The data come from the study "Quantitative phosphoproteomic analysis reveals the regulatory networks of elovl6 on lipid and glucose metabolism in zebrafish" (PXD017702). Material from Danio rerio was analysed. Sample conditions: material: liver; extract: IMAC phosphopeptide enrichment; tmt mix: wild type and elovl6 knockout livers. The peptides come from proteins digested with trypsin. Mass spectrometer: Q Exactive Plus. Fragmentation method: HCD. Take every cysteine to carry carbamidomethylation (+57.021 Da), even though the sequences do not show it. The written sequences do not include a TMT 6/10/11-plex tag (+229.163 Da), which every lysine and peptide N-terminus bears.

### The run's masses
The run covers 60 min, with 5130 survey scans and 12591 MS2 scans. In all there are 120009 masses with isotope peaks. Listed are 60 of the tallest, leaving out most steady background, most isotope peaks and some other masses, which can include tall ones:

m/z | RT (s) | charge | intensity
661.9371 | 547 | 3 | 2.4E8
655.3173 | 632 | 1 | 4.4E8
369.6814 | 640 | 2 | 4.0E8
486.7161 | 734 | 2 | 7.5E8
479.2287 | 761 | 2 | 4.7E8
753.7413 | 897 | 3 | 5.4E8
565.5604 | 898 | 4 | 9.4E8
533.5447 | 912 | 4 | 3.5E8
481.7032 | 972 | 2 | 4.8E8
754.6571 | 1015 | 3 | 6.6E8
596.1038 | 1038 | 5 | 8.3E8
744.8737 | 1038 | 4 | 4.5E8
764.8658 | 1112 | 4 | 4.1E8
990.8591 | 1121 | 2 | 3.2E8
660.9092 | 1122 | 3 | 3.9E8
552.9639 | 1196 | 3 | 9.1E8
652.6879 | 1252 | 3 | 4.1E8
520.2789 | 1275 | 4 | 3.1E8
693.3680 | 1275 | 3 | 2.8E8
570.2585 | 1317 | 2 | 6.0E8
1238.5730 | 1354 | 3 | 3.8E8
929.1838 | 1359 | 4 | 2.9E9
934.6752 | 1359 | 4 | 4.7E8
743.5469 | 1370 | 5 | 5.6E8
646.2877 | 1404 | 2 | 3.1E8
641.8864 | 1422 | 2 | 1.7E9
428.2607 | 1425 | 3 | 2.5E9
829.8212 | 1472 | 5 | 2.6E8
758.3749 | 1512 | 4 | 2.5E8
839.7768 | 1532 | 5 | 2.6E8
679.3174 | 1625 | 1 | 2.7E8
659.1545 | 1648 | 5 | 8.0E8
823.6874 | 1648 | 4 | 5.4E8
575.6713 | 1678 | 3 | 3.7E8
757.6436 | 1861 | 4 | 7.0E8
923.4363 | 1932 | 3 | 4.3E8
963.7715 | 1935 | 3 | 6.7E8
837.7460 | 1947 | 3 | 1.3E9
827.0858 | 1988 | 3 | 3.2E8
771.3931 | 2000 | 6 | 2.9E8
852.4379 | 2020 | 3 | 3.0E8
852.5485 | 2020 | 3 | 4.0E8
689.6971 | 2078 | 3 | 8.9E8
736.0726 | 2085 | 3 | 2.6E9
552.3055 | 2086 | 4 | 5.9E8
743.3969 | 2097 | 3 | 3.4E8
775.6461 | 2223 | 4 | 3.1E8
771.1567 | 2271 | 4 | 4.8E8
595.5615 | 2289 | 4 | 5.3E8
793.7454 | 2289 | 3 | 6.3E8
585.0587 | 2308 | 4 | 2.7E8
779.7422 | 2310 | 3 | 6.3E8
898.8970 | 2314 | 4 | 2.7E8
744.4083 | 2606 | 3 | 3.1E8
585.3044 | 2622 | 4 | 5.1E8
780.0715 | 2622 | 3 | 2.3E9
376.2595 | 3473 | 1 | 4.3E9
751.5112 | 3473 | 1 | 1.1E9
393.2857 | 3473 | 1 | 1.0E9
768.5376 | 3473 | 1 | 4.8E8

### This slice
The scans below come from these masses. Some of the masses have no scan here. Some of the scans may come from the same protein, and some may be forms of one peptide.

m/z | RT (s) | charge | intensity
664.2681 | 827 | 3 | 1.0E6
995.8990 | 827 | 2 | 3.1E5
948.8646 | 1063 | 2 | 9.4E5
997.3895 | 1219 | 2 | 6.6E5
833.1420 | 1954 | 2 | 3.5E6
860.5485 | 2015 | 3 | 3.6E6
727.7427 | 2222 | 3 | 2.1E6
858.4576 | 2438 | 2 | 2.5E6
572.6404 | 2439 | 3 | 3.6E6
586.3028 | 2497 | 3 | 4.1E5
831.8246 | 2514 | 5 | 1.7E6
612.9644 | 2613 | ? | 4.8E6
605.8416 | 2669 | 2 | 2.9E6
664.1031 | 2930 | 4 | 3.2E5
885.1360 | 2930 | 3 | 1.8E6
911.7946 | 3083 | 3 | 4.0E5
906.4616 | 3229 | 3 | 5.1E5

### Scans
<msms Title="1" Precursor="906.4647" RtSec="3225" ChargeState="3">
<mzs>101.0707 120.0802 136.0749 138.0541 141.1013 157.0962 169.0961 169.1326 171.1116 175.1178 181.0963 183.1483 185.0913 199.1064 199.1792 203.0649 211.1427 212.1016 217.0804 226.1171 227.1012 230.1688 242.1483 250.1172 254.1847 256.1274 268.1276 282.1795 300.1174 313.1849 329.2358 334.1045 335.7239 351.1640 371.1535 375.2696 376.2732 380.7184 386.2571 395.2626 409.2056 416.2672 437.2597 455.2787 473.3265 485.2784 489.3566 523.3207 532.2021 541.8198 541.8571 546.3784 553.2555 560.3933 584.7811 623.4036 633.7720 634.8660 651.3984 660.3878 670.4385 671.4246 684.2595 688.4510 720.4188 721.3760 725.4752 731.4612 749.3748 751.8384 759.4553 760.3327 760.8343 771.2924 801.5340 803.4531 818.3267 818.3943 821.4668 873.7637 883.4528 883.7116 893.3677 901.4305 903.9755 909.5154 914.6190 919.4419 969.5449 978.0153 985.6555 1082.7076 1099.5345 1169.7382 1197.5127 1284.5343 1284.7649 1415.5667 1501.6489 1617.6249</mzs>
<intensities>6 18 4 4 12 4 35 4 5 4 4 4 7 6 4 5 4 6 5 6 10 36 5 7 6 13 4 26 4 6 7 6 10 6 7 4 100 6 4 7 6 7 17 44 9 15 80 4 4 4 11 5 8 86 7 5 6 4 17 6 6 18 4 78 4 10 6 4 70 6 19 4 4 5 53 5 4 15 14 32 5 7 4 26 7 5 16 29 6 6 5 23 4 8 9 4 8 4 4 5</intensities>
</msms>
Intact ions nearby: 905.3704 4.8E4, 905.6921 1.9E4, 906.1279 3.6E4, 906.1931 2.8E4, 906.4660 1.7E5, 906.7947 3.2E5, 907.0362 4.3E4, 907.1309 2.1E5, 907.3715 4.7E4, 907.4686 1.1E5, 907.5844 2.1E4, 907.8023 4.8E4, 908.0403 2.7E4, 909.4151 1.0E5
Peak assignments:
- y(1) +K, 376.2732
- y(2) +L, 489.3566
- y(3) +A, 560.3933
- y(4) +Q, 688.4510
- y(5) +L, 801.5340
- y(6) +L, 914.6190
- y(7) +A, 985.6555
- y(8) +P, 1082.7076
- y(8)²⁺, 541.8571
- y(9) +S, 1169.7382
- y(10) +D, 1284.7649
- b(1) +V, 329.2358
- b(2) +G, 386.2571
- b(3) +S[Phospho], 553.2555
- b(5) +PV, 749.3748
- y(4)-H2O, 670.4385
- y(4)-NH3, 671.4246
- b(3)-H3PO4, 455.2787
- b(5)-H3PO4, 651.3984
- b(6)-H2O, 818.3943
- b(7)-H3PO4, 919.4419
- b(9)-H2O, 1197.5127
- b(10)-H2O, 1284.5343
- b(11)-H2O, 1415.5667
- b(13)-H2O, 1617.6249
- a(5), 721.3760
- int PA-CO, 141.1013
- int SP-CO, 157.0962
- int PA, 169.0961
- int PT-CO, 171.1116
- int PT-H2O, 181.0963
- int SP, 185.0913
- int PT, 199.1064
- int DS, 203.0649
- int LQ, 242.1483
- int SPA, 256.1274
- int PAL, 282.1795
- int DSP, 300.1174
- int LQA, 313.1849
- int SMD, 334.1045
- int DSPA, 371.1535
- int PALL, 395.2626
- int PALLQ, 523.3207
- int PTSMD, 532.2021
- immonium Q, 101.0707
- whole tag, 230.1688
Leading candidate: VGS[Phospho]PVST[Phospho]PTSMDSPALLQALK (prob. 50%); alternatively VGS[Phospho]PVS[Phospho]TPTSMDSPALLQALK (prob. 40%)
From: Basic-helix-loop-helix protein (bhlhe40, Q0D311)

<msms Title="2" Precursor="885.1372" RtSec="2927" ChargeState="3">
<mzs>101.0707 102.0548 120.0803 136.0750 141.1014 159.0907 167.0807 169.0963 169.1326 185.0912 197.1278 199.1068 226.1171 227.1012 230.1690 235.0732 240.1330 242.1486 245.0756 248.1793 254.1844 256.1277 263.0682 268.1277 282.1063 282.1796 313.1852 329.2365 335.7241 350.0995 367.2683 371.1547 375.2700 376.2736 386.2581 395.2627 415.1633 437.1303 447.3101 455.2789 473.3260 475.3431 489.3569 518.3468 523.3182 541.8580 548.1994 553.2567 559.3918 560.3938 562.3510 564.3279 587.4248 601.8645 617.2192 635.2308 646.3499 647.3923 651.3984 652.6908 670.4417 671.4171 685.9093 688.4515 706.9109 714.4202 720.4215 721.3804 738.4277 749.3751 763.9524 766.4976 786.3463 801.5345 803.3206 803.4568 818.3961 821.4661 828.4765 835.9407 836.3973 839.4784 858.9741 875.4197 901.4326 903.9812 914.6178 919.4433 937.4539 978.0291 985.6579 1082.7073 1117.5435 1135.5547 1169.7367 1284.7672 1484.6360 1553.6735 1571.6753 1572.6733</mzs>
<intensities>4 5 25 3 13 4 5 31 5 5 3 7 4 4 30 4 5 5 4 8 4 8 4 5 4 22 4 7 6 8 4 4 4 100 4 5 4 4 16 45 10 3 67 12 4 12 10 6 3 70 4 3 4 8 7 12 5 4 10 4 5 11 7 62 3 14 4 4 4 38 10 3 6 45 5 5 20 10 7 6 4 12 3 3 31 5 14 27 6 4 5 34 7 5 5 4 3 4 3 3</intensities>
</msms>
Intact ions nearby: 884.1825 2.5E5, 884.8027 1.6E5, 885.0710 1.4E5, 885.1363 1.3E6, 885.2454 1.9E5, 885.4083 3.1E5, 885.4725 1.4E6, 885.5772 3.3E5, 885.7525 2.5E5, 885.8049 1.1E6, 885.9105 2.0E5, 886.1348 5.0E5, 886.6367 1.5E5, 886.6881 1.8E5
Peak assignments:
- y(1) +K, 376.2736
- y(2) +L, 489.3569
- y(3) +A, 560.3938
- y(4) +Q, 688.4515
- y(5) +L, 801.5345
- y(6) +L, 914.6178
- y(7) +A, 985.6579
- y(8) +P, 1082.7073
- y(8)²⁺, 541.8580
- y(9) +S, 1169.7367
- y(10) +D, 1284.7672
- y(14)²⁺, 858.9741
- b(1) +V, 329.2365
- b(2) +G, 386.2581
- b(3) +S[Phospho], 553.2567
- b(5) +PV, 749.3751
- b(7) +ST, 937.4539
- b(9) +PT, 1135.5547
- b(12) +SM[Oxidation]D, 1484.6360
- b(13) +S, 1571.6753
- y(4)-H2O, 670.4417
- b(3)-H3PO4, 455.2789
- b(5)-H3PO4, 651.3984
- b(6)-H3PO4, 738.4277
- b(6)-H2O, 818.3961
- b(7)-H3PO4, 839.4784
- b(7)-H2O, 919.4433
- b(9)-H2O, 1117.5435
- b(13)-H2O, 1553.6735
- a(5), 721.3804
- int PA-CO, 141.1014
- int SP-H2O, 167.0807
- int PA, 169.0963
- int PV-CO, 169.1326
- int SP, 185.0912
- int PV, 197.1278
- int TP, 199.1068
- int SM[Oxidation], 235.0732
- int LQ, 242.1486
- int SPA, 256.1277
- int M[Oxidation]D, 263.0682
- int PAL, 282.1796
- int LQA, 313.1852
- int SM[Oxidation]D, 350.0995
- int DSPA, 371.1547
- int PALL, 395.2627
- int SM[Oxidation]DS, 437.1303
- int PALLQ, 523.3182
- int PTSM[Oxidation]D, 548.1994
- int PTSM[Oxidation]DS, 635.2308
- immonium Q, 101.0707
- whole tag, 230.1690
- b(13)+i, 1572.6733
Leading candidate: VGS[Phospho]PVSTPTSM[Oxidation]DSPALLQALK (prob. 99%)
From: Basic-helix-loop-helix protein (bhlhe40, Q0D311)

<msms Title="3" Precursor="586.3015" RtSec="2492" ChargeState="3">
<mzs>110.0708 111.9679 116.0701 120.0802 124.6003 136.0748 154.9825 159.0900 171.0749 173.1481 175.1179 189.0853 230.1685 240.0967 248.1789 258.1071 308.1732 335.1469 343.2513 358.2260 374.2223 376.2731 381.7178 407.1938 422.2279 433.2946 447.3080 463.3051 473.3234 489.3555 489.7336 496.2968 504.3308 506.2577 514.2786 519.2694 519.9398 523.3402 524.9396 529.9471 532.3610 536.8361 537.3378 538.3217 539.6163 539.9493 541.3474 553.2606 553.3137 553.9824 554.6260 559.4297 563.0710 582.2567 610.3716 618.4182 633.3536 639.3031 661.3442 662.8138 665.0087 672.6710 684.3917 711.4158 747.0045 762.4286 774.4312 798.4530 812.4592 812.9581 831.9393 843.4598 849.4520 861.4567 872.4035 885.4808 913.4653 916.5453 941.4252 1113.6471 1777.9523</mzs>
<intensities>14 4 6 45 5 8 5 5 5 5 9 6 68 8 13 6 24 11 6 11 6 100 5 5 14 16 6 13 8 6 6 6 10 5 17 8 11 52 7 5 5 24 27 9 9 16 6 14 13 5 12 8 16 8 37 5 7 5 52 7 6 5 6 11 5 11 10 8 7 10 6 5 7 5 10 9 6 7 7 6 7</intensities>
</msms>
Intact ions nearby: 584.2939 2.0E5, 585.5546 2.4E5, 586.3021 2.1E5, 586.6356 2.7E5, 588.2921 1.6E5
Peak assignments:
- y(1) +K, 376.2731
- y(2) +F, 523.3402
- y(3) +S, 610.3716
- y(4) +T, 711.4158
- y(5) +S, 798.4530
- y(6) +S, 885.4808
- b(1) +Q, 358.2260
- b(5), 872.4035
- b(3)-H3PO4, 514.2786
- b(4)-H3PO4, 661.3442
- b(5)-H3PO4, 774.4312
- b(6)-H3PO4, 861.4567
- b(6)-H2O, 941.4252
- immonium F, 120.0802
- whole tag, 230.1685
Leading candidate: QS[Phospho]SFLSSTSFK (prob. 50%); alternatively QSS[Phospho]FLSSTSFK (prob. 45%)
From: Microtubule-associated protein 1S (map1sa, A0A8M9PDQ3)

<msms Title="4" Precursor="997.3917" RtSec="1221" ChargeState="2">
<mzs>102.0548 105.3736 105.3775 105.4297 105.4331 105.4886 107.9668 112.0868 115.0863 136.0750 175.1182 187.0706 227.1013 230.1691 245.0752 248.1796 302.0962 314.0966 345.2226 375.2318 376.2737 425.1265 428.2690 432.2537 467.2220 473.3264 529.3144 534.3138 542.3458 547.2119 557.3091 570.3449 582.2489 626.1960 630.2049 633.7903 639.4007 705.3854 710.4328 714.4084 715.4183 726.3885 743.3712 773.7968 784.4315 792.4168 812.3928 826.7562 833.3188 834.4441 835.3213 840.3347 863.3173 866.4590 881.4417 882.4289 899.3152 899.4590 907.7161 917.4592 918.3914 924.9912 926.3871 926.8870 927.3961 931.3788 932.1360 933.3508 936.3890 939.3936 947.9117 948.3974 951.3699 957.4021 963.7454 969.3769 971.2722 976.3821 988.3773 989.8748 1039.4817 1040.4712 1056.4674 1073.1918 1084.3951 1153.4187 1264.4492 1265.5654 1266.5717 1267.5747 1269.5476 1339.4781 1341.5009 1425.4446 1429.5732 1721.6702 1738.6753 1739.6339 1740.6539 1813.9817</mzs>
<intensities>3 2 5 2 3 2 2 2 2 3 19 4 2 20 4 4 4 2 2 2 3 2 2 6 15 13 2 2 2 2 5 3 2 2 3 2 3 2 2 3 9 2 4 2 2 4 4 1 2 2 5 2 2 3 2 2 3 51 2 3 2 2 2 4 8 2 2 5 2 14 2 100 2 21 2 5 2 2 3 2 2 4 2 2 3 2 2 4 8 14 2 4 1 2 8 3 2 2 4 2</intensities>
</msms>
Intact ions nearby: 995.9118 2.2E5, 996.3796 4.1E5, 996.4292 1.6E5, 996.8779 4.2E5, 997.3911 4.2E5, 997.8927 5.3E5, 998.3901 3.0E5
Peak assignments:
- y(1) +R, 175.1182
- y(3) +YE, 467.2220
- y(4) +D, 582.2489
- y(6) +EE, 840.3347
- y(7) +E, 969.3769
- y(8) +D, 1084.3951
- y(9)²⁺ +S[Phospho], 626.1960
- b(2) +PT, 428.2690
- b(3) +E, 557.3091
- b(5) +GE, 743.3712
- y(7)-H2O, 951.3699
- y(9)-H3PO4, 1153.4187
- y(11)-H3PO4, 1339.4781
- b(6)-H3PO4, 812.3928
- b(8)-H3PO4, 1056.4674
- b(11)-H3PO4, 1429.5732
- b(13)-H3PO4, 1721.6702
- a(3), 529.3144
- precursor-H3PO4²⁺, 948.3974
- precursor-H2O²⁺, 988.3773
- immonium E, 102.0548
- immonium R-NH3, 112.0868
- immonium Y, 136.0750
- whole tag, 230.1691
Leading candidate: PTEGES[Phospho]DEEEDYER (prob. 99%)
From: Splicing factor 45 (rbm17, A0A8M2BC07)

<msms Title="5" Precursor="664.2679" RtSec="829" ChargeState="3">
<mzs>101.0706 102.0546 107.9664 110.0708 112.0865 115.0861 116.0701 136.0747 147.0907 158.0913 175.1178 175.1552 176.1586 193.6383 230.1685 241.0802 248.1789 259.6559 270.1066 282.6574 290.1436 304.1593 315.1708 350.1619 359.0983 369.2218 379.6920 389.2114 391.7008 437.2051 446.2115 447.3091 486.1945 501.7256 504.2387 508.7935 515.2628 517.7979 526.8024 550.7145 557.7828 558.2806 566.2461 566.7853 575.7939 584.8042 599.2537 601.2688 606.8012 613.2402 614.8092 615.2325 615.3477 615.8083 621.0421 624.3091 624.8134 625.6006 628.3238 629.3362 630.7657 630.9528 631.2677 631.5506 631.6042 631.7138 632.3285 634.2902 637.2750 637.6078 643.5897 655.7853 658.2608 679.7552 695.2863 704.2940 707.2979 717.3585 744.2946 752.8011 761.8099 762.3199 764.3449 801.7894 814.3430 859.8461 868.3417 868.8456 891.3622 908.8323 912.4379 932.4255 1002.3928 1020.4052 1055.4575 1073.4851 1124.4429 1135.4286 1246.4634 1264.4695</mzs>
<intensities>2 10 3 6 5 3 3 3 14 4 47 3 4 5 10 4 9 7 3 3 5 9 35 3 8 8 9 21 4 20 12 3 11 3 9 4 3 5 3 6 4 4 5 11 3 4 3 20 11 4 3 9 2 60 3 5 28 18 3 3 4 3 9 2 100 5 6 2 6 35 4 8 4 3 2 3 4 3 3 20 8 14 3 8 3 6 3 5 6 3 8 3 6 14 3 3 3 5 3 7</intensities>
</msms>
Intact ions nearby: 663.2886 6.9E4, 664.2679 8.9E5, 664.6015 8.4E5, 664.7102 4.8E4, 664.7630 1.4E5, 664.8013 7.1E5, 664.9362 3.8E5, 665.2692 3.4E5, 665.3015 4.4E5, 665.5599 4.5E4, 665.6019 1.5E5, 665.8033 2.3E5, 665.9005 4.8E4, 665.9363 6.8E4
Peak assignments:
- y(1) +R, 175.1178
- y(2) +D, 290.1436
- y(3) +V, 389.2114
- y(4) +D, 504.2387
- y(6) +EE, 762.3199
- y(7) +E, 891.3622
- y(8) +E, 1020.4052
- y(9) +D, 1135.4286
- y(10) +E, 1264.4695
- b(1)²⁺ +R, 193.6383
- b(5)²⁺, 486.1945
- b(6)²⁺ +E, 550.7145
- b(7)²⁺ +E, 615.2325
- b(8)²⁺ +E, 679.7552
- b(10)²⁺ +ED, 801.7894
- b(12)²⁺ +VD, 908.8323
- y(1)-NH3, 158.0913
- y(8)-H2O, 1002.3928
- y(10)-H2O, 1246.4634
- b(3)-H3PO4, 629.3362
- b(3)-H3PO4²⁺, 315.1708
- b(4)-H3PO4²⁺, 379.6920
- b(5)-H3PO4²⁺, 437.2051
- b(6)-H3PO4²⁺, 501.7256
- b(7)-H3PO4²⁺, 566.2461
- b(8)-H3PO4²⁺, 630.7657
- b(9)-H3PO4²⁺, 695.2863
- b(10)-H3PO4²⁺, 752.8011
- b(12)-H3PO4²⁺, 859.8461
- precursor-H3PO4³⁺, 631.6042
- precursor-H2O³⁺, 658.2608
- immonium E, 102.0546
- immonium R-NH3, 112.0865
- whole tag, 230.1685
Leading candidate: RCT[Phospho]EDEEEEDVDR (prob. 99%)
From: Fog1 (zfpm1, Q2QKK0)

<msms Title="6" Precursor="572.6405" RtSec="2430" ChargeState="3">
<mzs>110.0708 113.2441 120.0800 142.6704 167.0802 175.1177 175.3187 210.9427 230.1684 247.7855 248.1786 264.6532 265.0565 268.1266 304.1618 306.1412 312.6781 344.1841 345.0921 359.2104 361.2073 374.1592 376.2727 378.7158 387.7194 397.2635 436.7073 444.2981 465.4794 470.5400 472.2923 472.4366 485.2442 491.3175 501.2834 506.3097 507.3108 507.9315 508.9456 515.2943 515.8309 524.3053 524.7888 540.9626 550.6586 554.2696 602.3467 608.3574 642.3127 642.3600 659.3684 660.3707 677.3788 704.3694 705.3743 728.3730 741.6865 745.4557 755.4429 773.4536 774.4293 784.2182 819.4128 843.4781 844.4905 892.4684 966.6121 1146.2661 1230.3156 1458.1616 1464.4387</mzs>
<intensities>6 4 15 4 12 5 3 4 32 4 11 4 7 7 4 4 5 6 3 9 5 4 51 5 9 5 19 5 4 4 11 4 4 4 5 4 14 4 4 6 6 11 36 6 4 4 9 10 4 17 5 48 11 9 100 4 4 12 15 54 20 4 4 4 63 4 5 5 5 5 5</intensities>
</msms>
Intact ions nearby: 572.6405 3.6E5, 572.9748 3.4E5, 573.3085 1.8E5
Peak assignments:
- y(1) +K, 376.2727
- y(2) +M, 507.3108
- y(3) +T, 608.3574
- y(5)²⁺ +PS[Phospho], 436.7073
- b(1) +E, 359.2104
- b(2) +I, 472.2923
- b(4) +TS, 660.3707
- b(5) +L, 773.4536
- b(6) +A, 844.4905
- y(4)-H3PO4, 677.3788
- y(5)-H3PO4, 774.4293
- y(5)-H3PO4²⁺, 387.7194
- b(4)-H2O, 642.3600
- b(5)-H2O, 755.4429
- a(2), 444.2981
- a(5), 745.4557
- int PS[Phospho], 265.0565
- whole tag, 230.1684
Leading candidate: EITSLAPS[Phospho]TMK (prob. 98%)
From: Actin, cytoplasmic 1 (actba, Q7ZVI7) (or a close relative)

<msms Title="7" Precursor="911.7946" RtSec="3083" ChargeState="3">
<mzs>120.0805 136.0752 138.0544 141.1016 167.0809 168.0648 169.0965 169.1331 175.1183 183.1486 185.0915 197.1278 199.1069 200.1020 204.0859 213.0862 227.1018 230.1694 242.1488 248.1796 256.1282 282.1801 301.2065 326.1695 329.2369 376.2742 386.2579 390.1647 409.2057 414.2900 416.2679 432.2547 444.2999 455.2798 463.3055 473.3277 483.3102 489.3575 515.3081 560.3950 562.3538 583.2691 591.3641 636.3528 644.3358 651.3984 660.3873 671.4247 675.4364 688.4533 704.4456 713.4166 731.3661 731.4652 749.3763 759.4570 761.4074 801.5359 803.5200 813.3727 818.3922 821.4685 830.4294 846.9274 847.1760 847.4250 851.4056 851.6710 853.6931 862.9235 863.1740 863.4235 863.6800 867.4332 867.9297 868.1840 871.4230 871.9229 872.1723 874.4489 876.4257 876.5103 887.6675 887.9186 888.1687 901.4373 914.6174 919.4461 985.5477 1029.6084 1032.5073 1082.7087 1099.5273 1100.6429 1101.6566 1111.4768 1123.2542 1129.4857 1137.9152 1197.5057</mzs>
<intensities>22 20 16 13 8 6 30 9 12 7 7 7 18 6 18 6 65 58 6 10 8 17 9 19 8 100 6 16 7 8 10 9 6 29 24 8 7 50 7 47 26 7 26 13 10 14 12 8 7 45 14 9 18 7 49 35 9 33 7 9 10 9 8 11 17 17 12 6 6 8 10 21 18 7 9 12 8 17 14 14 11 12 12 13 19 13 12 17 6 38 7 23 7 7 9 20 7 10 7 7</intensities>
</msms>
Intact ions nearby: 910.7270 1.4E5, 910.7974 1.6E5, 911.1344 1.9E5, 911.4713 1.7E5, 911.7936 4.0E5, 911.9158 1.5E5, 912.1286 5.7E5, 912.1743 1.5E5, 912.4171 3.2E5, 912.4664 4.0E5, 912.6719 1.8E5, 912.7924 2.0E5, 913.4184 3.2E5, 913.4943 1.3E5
Against scan 2, this peptide measures about 79.97 Da heavier. Recurring here: that scan's b(5), y(1), y(2), y(3), y(4), y(5), y(6) and y(8).
Peak assignments:
- y(1) +K, 376.2742
- y(2) +L, 489.3575
- y(3) +A, 560.3950
- y(4) +Q, 688.4533
- y(5) +L, 801.5359
- y(6) +L, 914.6174
- y(8) +PA, 1082.7087
- b(1) +V, 329.2369
- b(2) +G, 386.2579
- b(5) +S[Phospho]PV, 749.3763
- y(4)-NH3, 671.4247
- b(3)-H3PO4, 455.2798
- b(5)-H3PO4, 651.3984
- b(5)-H2O, 731.3661
- b(6)-H2O, 818.3922
- b(7)-H3PO4, 919.4461
- b(9)-H2O, 1197.5057
- int SPA, 256.1282
- int PAL, 282.1801
- whole tag, 230.1694
Leading candidate: VGS[Phospho]PVST[Phospho]PTSM[Oxidation]DSPALLQALK (prob. 65%); alternatively VGS[Phospho]PVS[Phospho]TPTSM[Oxidation]DSPALLQALK (prob. 30%)
From: Basic-helix-loop-helix protein (bhlhe40, Q0D311)

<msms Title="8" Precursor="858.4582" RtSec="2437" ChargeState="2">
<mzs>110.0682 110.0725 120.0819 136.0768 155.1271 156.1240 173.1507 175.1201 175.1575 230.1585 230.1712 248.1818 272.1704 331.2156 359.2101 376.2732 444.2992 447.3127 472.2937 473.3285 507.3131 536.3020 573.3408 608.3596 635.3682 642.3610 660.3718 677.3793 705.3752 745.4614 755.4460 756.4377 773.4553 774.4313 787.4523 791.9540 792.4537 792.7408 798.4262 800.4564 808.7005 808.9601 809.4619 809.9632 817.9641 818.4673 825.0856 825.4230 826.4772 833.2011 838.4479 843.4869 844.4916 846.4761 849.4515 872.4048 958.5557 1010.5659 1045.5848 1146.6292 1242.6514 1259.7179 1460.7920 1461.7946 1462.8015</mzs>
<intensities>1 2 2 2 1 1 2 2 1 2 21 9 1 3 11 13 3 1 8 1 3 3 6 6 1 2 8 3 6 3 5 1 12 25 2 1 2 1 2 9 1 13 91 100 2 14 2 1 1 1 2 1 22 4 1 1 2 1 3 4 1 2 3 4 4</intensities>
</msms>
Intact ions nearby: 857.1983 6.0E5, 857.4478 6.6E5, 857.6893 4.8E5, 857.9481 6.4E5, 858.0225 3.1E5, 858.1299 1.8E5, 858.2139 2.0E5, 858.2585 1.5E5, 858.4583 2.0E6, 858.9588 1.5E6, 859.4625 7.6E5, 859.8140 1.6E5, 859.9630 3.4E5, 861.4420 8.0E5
Same neutral mass as scan 6, at another charge and at about the same time. The peaks in common include scan 6's b(1), b(2), b(4), b(5), b(6), y(1), y(2) and y(3).
Peak assignments:
- y(1) +K, 376.2732
- y(2) +M, 507.3131
- y(3) +T, 608.3596
- y(5) +PS[Phospho], 872.4048
- b(1) +E, 359.2101
- b(2) +I, 472.2937
- b(3) +T, 573.3408
- b(4) +S, 660.3718
- b(5) +L, 773.4553
- b(6) +A, 844.4916
- y(4)-H3PO4, 677.3793
- y(5)-H3PO4, 774.4313
- y(7)-H3PO4, 958.5557
- y(8)-H3PO4, 1045.5848
- y(9)-H3PO4, 1146.6292
- y(10)-H3PO4, 1259.7179
- b(4)-H2O, 642.3610
- b(5)-H2O, 755.4460
- b(6)-H2O, 826.4772
- b(8)-H3PO4, 1010.5659
- b(10)-H3PO4, 1242.6514
- a(1), 331.2156
- a(2), 444.2992
- a(5), 745.4614
- precursor-H3PO4²⁺, 809.4619
- precursor-H2O²⁺, 849.4515
- precursor-H3PO4²⁺+i, 809.9632
Leading candidate: EITSLAPS[Phospho]TMK (prob. 99%)
From: Actin, cytoplasmic 1 (actba, Q7ZVI7) (or a close relative)

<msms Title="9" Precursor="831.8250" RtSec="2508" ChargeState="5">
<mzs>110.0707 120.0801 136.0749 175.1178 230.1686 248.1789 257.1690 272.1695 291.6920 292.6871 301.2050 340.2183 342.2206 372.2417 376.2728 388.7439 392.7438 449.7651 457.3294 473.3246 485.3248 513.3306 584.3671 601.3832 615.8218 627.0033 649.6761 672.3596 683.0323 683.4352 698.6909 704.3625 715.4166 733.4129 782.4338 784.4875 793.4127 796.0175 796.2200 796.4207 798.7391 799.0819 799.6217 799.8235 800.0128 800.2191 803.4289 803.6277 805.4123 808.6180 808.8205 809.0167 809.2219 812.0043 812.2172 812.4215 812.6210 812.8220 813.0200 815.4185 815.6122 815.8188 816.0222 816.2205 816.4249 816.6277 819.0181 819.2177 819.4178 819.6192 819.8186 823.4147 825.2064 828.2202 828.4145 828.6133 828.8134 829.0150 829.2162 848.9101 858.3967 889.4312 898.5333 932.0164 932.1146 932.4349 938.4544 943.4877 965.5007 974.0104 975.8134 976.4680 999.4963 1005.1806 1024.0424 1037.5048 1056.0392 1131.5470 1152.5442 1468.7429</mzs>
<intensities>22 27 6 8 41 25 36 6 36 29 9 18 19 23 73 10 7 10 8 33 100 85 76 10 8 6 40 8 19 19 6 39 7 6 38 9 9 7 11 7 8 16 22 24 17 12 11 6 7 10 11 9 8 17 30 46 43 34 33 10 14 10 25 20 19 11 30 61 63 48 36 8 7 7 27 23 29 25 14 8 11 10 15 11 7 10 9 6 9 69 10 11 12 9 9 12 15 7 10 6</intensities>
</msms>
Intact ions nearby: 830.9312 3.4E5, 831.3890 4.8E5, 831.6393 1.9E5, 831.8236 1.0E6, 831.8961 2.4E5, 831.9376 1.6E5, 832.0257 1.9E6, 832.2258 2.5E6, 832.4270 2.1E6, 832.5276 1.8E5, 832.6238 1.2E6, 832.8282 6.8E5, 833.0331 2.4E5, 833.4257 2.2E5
Peak assignments:
- y(1) +K, 376.2728
- y(2) +H, 513.3306
- y(2)²⁺, 257.1690
- y(3) +A, 584.3671
- y(3)²⁺, 292.6871
- y(4) +V, 683.4352
- y(4)²⁺, 342.2206
- y(5) +T, 784.4875
- y(5)²⁺, 392.7438
- y(7)²⁺ +GG, 449.7651
- y(10)²⁺ +ANM[Oxidation], 615.8218
- y(11)²⁺ +L, 672.3596
- y(19)²⁺, 1056.0392
- y(19)³⁺, 704.3625
- b(1) +A, 301.2050
- b(2) +A, 372.2417
- b(3) +I, 485.3248
- b(12), 1468.7429
- b(25)³⁺, 975.8134
- b(26)³⁺ +A, 999.4963
- b(27)³⁺ +N, 1037.5048
- y(19)-CH4SO²⁺, 1024.0424
- b(16)-H3PO4²⁺, 974.0104
- a(3), 457.3294
- precursor-H3PO4⁵⁺, 812.2172
- precursor-CH4SO⁵⁺, 819.0181
- precursor-H2O⁵⁺, 828.2202
- precursor-NH3⁵⁺, 828.4145
- immonium H, 110.0707
- immonium F, 120.0801
- whole tag, 230.1686
- precursor-H3PO4⁵⁺+i, 812.4215
- precursor-H3PO4⁵⁺+2i, 812.6210
- precursor-H3PO4⁵⁺+3i, 812.8220
- precursor-CH4SO⁵⁺+i, 819.2177
- precursor-CH4SO⁵⁺+2i, 819.4178
- precursor-CH4SO⁵⁺+3i, 819.6192
- precursor-NH3⁵⁺+i, 828.6133
- precursor-NH3⁵⁺+2i, 828.8134
- precursor-NH3⁵⁺+3i, 829.0150
Leading candidate: AAIPPPVFEDSDRPRS[Phospho]PPGPANSFLANM[Oxidation]GGTVAHK (prob. 85%)
From: Splicing factor 45 (rbm17, A0A8M2BC07)

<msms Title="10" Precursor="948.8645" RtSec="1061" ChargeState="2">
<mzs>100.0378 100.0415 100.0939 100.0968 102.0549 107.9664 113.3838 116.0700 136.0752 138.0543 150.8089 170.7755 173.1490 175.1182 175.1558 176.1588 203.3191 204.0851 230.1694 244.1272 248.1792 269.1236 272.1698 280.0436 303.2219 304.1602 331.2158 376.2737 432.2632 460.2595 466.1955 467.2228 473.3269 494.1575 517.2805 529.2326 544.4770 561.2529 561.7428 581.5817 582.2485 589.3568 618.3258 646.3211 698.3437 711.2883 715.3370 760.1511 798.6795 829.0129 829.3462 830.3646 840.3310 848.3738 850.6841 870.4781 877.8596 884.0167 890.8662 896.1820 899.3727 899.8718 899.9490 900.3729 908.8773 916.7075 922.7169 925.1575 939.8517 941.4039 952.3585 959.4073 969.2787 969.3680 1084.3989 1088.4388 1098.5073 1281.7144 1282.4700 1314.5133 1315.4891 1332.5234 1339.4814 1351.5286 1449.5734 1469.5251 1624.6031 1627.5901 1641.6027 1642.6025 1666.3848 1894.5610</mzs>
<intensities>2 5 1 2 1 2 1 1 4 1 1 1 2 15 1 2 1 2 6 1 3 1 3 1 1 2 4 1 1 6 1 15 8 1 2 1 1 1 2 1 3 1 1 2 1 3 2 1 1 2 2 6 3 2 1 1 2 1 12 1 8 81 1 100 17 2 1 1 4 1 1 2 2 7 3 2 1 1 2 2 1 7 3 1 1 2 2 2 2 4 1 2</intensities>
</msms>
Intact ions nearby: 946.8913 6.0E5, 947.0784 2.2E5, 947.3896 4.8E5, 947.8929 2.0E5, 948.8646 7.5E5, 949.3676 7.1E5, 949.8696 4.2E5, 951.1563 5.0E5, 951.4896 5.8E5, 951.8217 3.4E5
Compared with scan 4, this peptide measures about 97.05 Da lighter. Shared peaks include scan 4's y(1), y(3), y(4), y(6), y(7) and y(8). Shifted by that mass: scan 4's b(2) to 331.2158 (b(1) here), b(3) to 460.2595 (b(2) here), b(5) to 646.3211 (b(4) here).
Peak assignments:
- y(1) +R, 175.1182
- y(2) +E, 304.1602
- y(3) +Y, 467.2228
- y(4) +D, 582.2485
- y(5) +E, 711.2883
- y(6) +E, 840.3310
- y(7) +E, 969.3680
- y(8) +D, 1084.3989
- b(1) +T, 331.2158
- b(2) +E, 460.2595
- b(3) +G, 517.2805
- b(4) +E, 646.3211
- y(7)-NH3, 952.3585
- y(10)-H3PO4, 1282.4700
- y(11)-H3PO4, 1339.4814
- b(5)-H3PO4, 715.3370
- b(6)-H3PO4, 830.3646
- b(7)-H3PO4, 959.4073
- b(10)-H3PO4, 1332.5234
- a(1), 303.2219
- a(2), 432.2632
- a(4), 618.3258
- precursor-H3PO4²⁺, 899.8718
- precursor-H2O²⁺, 939.8517
- immonium E, 102.0549
- immonium Y, 136.0752
- whole tag, 230.1694
- precursor-H3PO4²⁺+i, 900.3729
Leading candidate: TEGES[Phospho]DEEEDYER (prob. 99%)
From: Splicing factor 45 (rbm17, A0A8M2BC07)

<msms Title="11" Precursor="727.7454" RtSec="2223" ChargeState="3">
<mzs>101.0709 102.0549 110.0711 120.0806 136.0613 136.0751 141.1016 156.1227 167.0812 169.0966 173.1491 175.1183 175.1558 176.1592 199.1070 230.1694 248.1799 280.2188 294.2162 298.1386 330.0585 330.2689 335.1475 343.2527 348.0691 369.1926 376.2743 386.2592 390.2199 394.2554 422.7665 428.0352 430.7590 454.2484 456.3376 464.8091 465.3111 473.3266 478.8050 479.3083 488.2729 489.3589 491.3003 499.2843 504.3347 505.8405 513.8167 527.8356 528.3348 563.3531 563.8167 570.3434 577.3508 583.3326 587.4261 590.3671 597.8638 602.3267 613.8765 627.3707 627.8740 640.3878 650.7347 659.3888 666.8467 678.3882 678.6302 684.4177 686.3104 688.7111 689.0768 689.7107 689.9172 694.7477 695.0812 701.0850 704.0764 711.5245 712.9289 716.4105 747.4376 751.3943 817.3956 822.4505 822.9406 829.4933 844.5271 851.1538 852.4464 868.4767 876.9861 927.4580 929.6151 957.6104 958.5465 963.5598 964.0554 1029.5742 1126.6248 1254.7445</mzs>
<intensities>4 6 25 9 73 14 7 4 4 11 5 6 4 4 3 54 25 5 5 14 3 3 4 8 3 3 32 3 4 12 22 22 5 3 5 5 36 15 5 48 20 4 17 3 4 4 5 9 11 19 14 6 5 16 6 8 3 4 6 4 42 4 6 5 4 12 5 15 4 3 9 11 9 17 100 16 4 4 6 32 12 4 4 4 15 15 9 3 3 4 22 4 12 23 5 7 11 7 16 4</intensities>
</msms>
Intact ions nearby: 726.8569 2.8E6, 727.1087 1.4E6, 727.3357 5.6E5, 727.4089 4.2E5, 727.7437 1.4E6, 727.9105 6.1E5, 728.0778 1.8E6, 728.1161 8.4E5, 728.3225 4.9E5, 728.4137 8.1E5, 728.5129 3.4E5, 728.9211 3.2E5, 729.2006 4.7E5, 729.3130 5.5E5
Peak assignments:
- y(2) +KD, 491.3003
- y(3) +V, 590.3671
- b(1) +K, 587.4261
- b(1)²⁺, 294.2162
- b(3)²⁺ +AE, 394.2554
- b(4) +G, 844.5271
- b(4)²⁺, 422.7665
- b(5) +L, 957.6104
- b(5)²⁺, 479.3083
- b(6)²⁺ +P, 527.8356
- b(7)²⁺ +A, 563.3531
- b(8) +E, 1254.7445
- b(8)²⁺, 627.8740
- b(9)²⁺ +L, 684.4177
- b(10)²⁺ +G, 712.9289
- y(4)-H3PO4, 659.3888
- y(5)-H3PO4, 716.4105
- y(6)-H3PO4, 829.4933
- y(8)-H3PO4, 1029.5742
- y(9)-H3PO4, 1126.6248
- y(9)-H3PO4²⁺, 563.8167
- b(11)-H3PO4²⁺, 747.4376
- a(5), 929.6151
- precursor-H3PO4³⁺, 695.0812
- int PAE, 298.1386
- immonium E, 102.0549
- whole tag, 230.1694
- b(6)²⁺+i, 528.3348
Leading candidate: KAEGLPAELGS[Phospho]VKD (prob. 99%)
From: Homeodomain-only protein (hopx, Q8AYB8)

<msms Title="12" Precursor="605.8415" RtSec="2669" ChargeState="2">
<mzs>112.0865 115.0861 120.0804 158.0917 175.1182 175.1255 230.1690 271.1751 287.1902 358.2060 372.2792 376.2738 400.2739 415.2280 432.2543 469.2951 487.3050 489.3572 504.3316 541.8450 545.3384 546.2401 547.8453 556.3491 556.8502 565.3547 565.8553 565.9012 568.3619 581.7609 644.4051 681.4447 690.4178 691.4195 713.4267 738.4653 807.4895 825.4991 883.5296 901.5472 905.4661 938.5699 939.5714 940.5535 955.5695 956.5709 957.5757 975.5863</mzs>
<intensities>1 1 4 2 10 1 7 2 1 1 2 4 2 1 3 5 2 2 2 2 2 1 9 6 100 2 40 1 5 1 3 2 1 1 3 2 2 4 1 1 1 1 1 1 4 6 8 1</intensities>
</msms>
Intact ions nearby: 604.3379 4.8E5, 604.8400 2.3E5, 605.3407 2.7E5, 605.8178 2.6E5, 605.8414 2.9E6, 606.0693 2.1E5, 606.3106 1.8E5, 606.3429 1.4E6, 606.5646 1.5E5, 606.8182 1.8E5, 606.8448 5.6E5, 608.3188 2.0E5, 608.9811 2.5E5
Peak assignments:
- y(1) +R, 175.1182
- y(4) +GSL, 432.2543
- y(5) +I, 545.3384
- y(6) +V, 644.4051
- b(1) +G, 287.1902
- b(2) +L, 400.2739
- y(1)-NH3, 158.0917
- y(2)-NH3, 271.1751
- y(3)-NH3, 358.2060
- y(4)-NH3, 415.2280
- y(7)-H3PO4, 713.4267
- b(3)-H3PO4, 469.2951
- b(4)-H3PO4, 568.3619
- b(5)-H3PO4, 681.4447
- b(6)-H3PO4, 738.4653
- b(7)-H3PO4, 825.4991
- b(7)-H2O, 905.4661
- a(2), 372.2792
- precursor-H3PO4²⁺, 556.8502
- immonium R-NH3, 112.0865
- whole tag, 230.1690
Leading candidate: GLS[Phospho]VIGSLR (prob. 99%)
From: Farnesyl pyrophosphate synthase (fdps, Q4V916)

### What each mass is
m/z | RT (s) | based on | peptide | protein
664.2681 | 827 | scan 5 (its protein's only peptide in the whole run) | RCT[Phospho]EDEEEEDVDR | zfpm1 (rests on one peptide)
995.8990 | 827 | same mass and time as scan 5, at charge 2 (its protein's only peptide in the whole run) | RCT[Phospho]EDEEEEDVDR | zfpm1 (rests on one peptide)
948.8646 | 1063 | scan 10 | TEGES[Phospho]DEEEDYER | rbm17
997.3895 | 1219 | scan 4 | PTEGES[Phospho]DEEEDYER | rbm17
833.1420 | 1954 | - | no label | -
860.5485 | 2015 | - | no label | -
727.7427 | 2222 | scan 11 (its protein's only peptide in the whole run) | KAEGLPAELGS[Phospho]VKD | hopx (rests on one peptide)
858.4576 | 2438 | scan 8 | EITSLAPS[Phospho]TMK | actba (or a close relative)
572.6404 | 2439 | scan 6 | EITSLAPS[Phospho]TMK | actba (or a close relative)
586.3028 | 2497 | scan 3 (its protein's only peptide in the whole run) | QS[Phospho]SFLSSTSFK (site uncertain) | map1sa (rests on one peptide)
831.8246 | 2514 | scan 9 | AAIPPPVFEDSDRPRS[Phospho]PPGPANSFLANM[Oxidation]GGTVAHK | rbm17
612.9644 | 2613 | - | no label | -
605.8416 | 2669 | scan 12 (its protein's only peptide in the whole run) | GLS[Phospho]VIGSLR | fdps (rests on one peptide)
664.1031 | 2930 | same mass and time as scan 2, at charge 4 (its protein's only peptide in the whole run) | VGS[Phospho]PVSTPTSM[Oxidation]DSPALLQALK | bhlhe40 (rests on one peptide)
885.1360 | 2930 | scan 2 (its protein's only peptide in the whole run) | VGS[Phospho]PVSTPTSM[Oxidation]DSPALLQALK | bhlhe40 (rests on one peptide)
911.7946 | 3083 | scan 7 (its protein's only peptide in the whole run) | VGS[Phospho]PVST[Phospho]PTSM[Oxidation]DSPALLQALK (site uncertain) | bhlhe40 (rests on one peptide)
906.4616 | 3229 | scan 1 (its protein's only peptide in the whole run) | VGS[Phospho]PVST[Phospho]PTSMDSPALLQALK (site uncertain) | bhlhe40 (rests on one peptide)

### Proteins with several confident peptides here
- Scans 4, 9 and 10: 3 peptides of Splicing factor 45 (rbm17, A0A8M2BC07). These scans cover residues 158-171 and 208-242 of its 419 residues.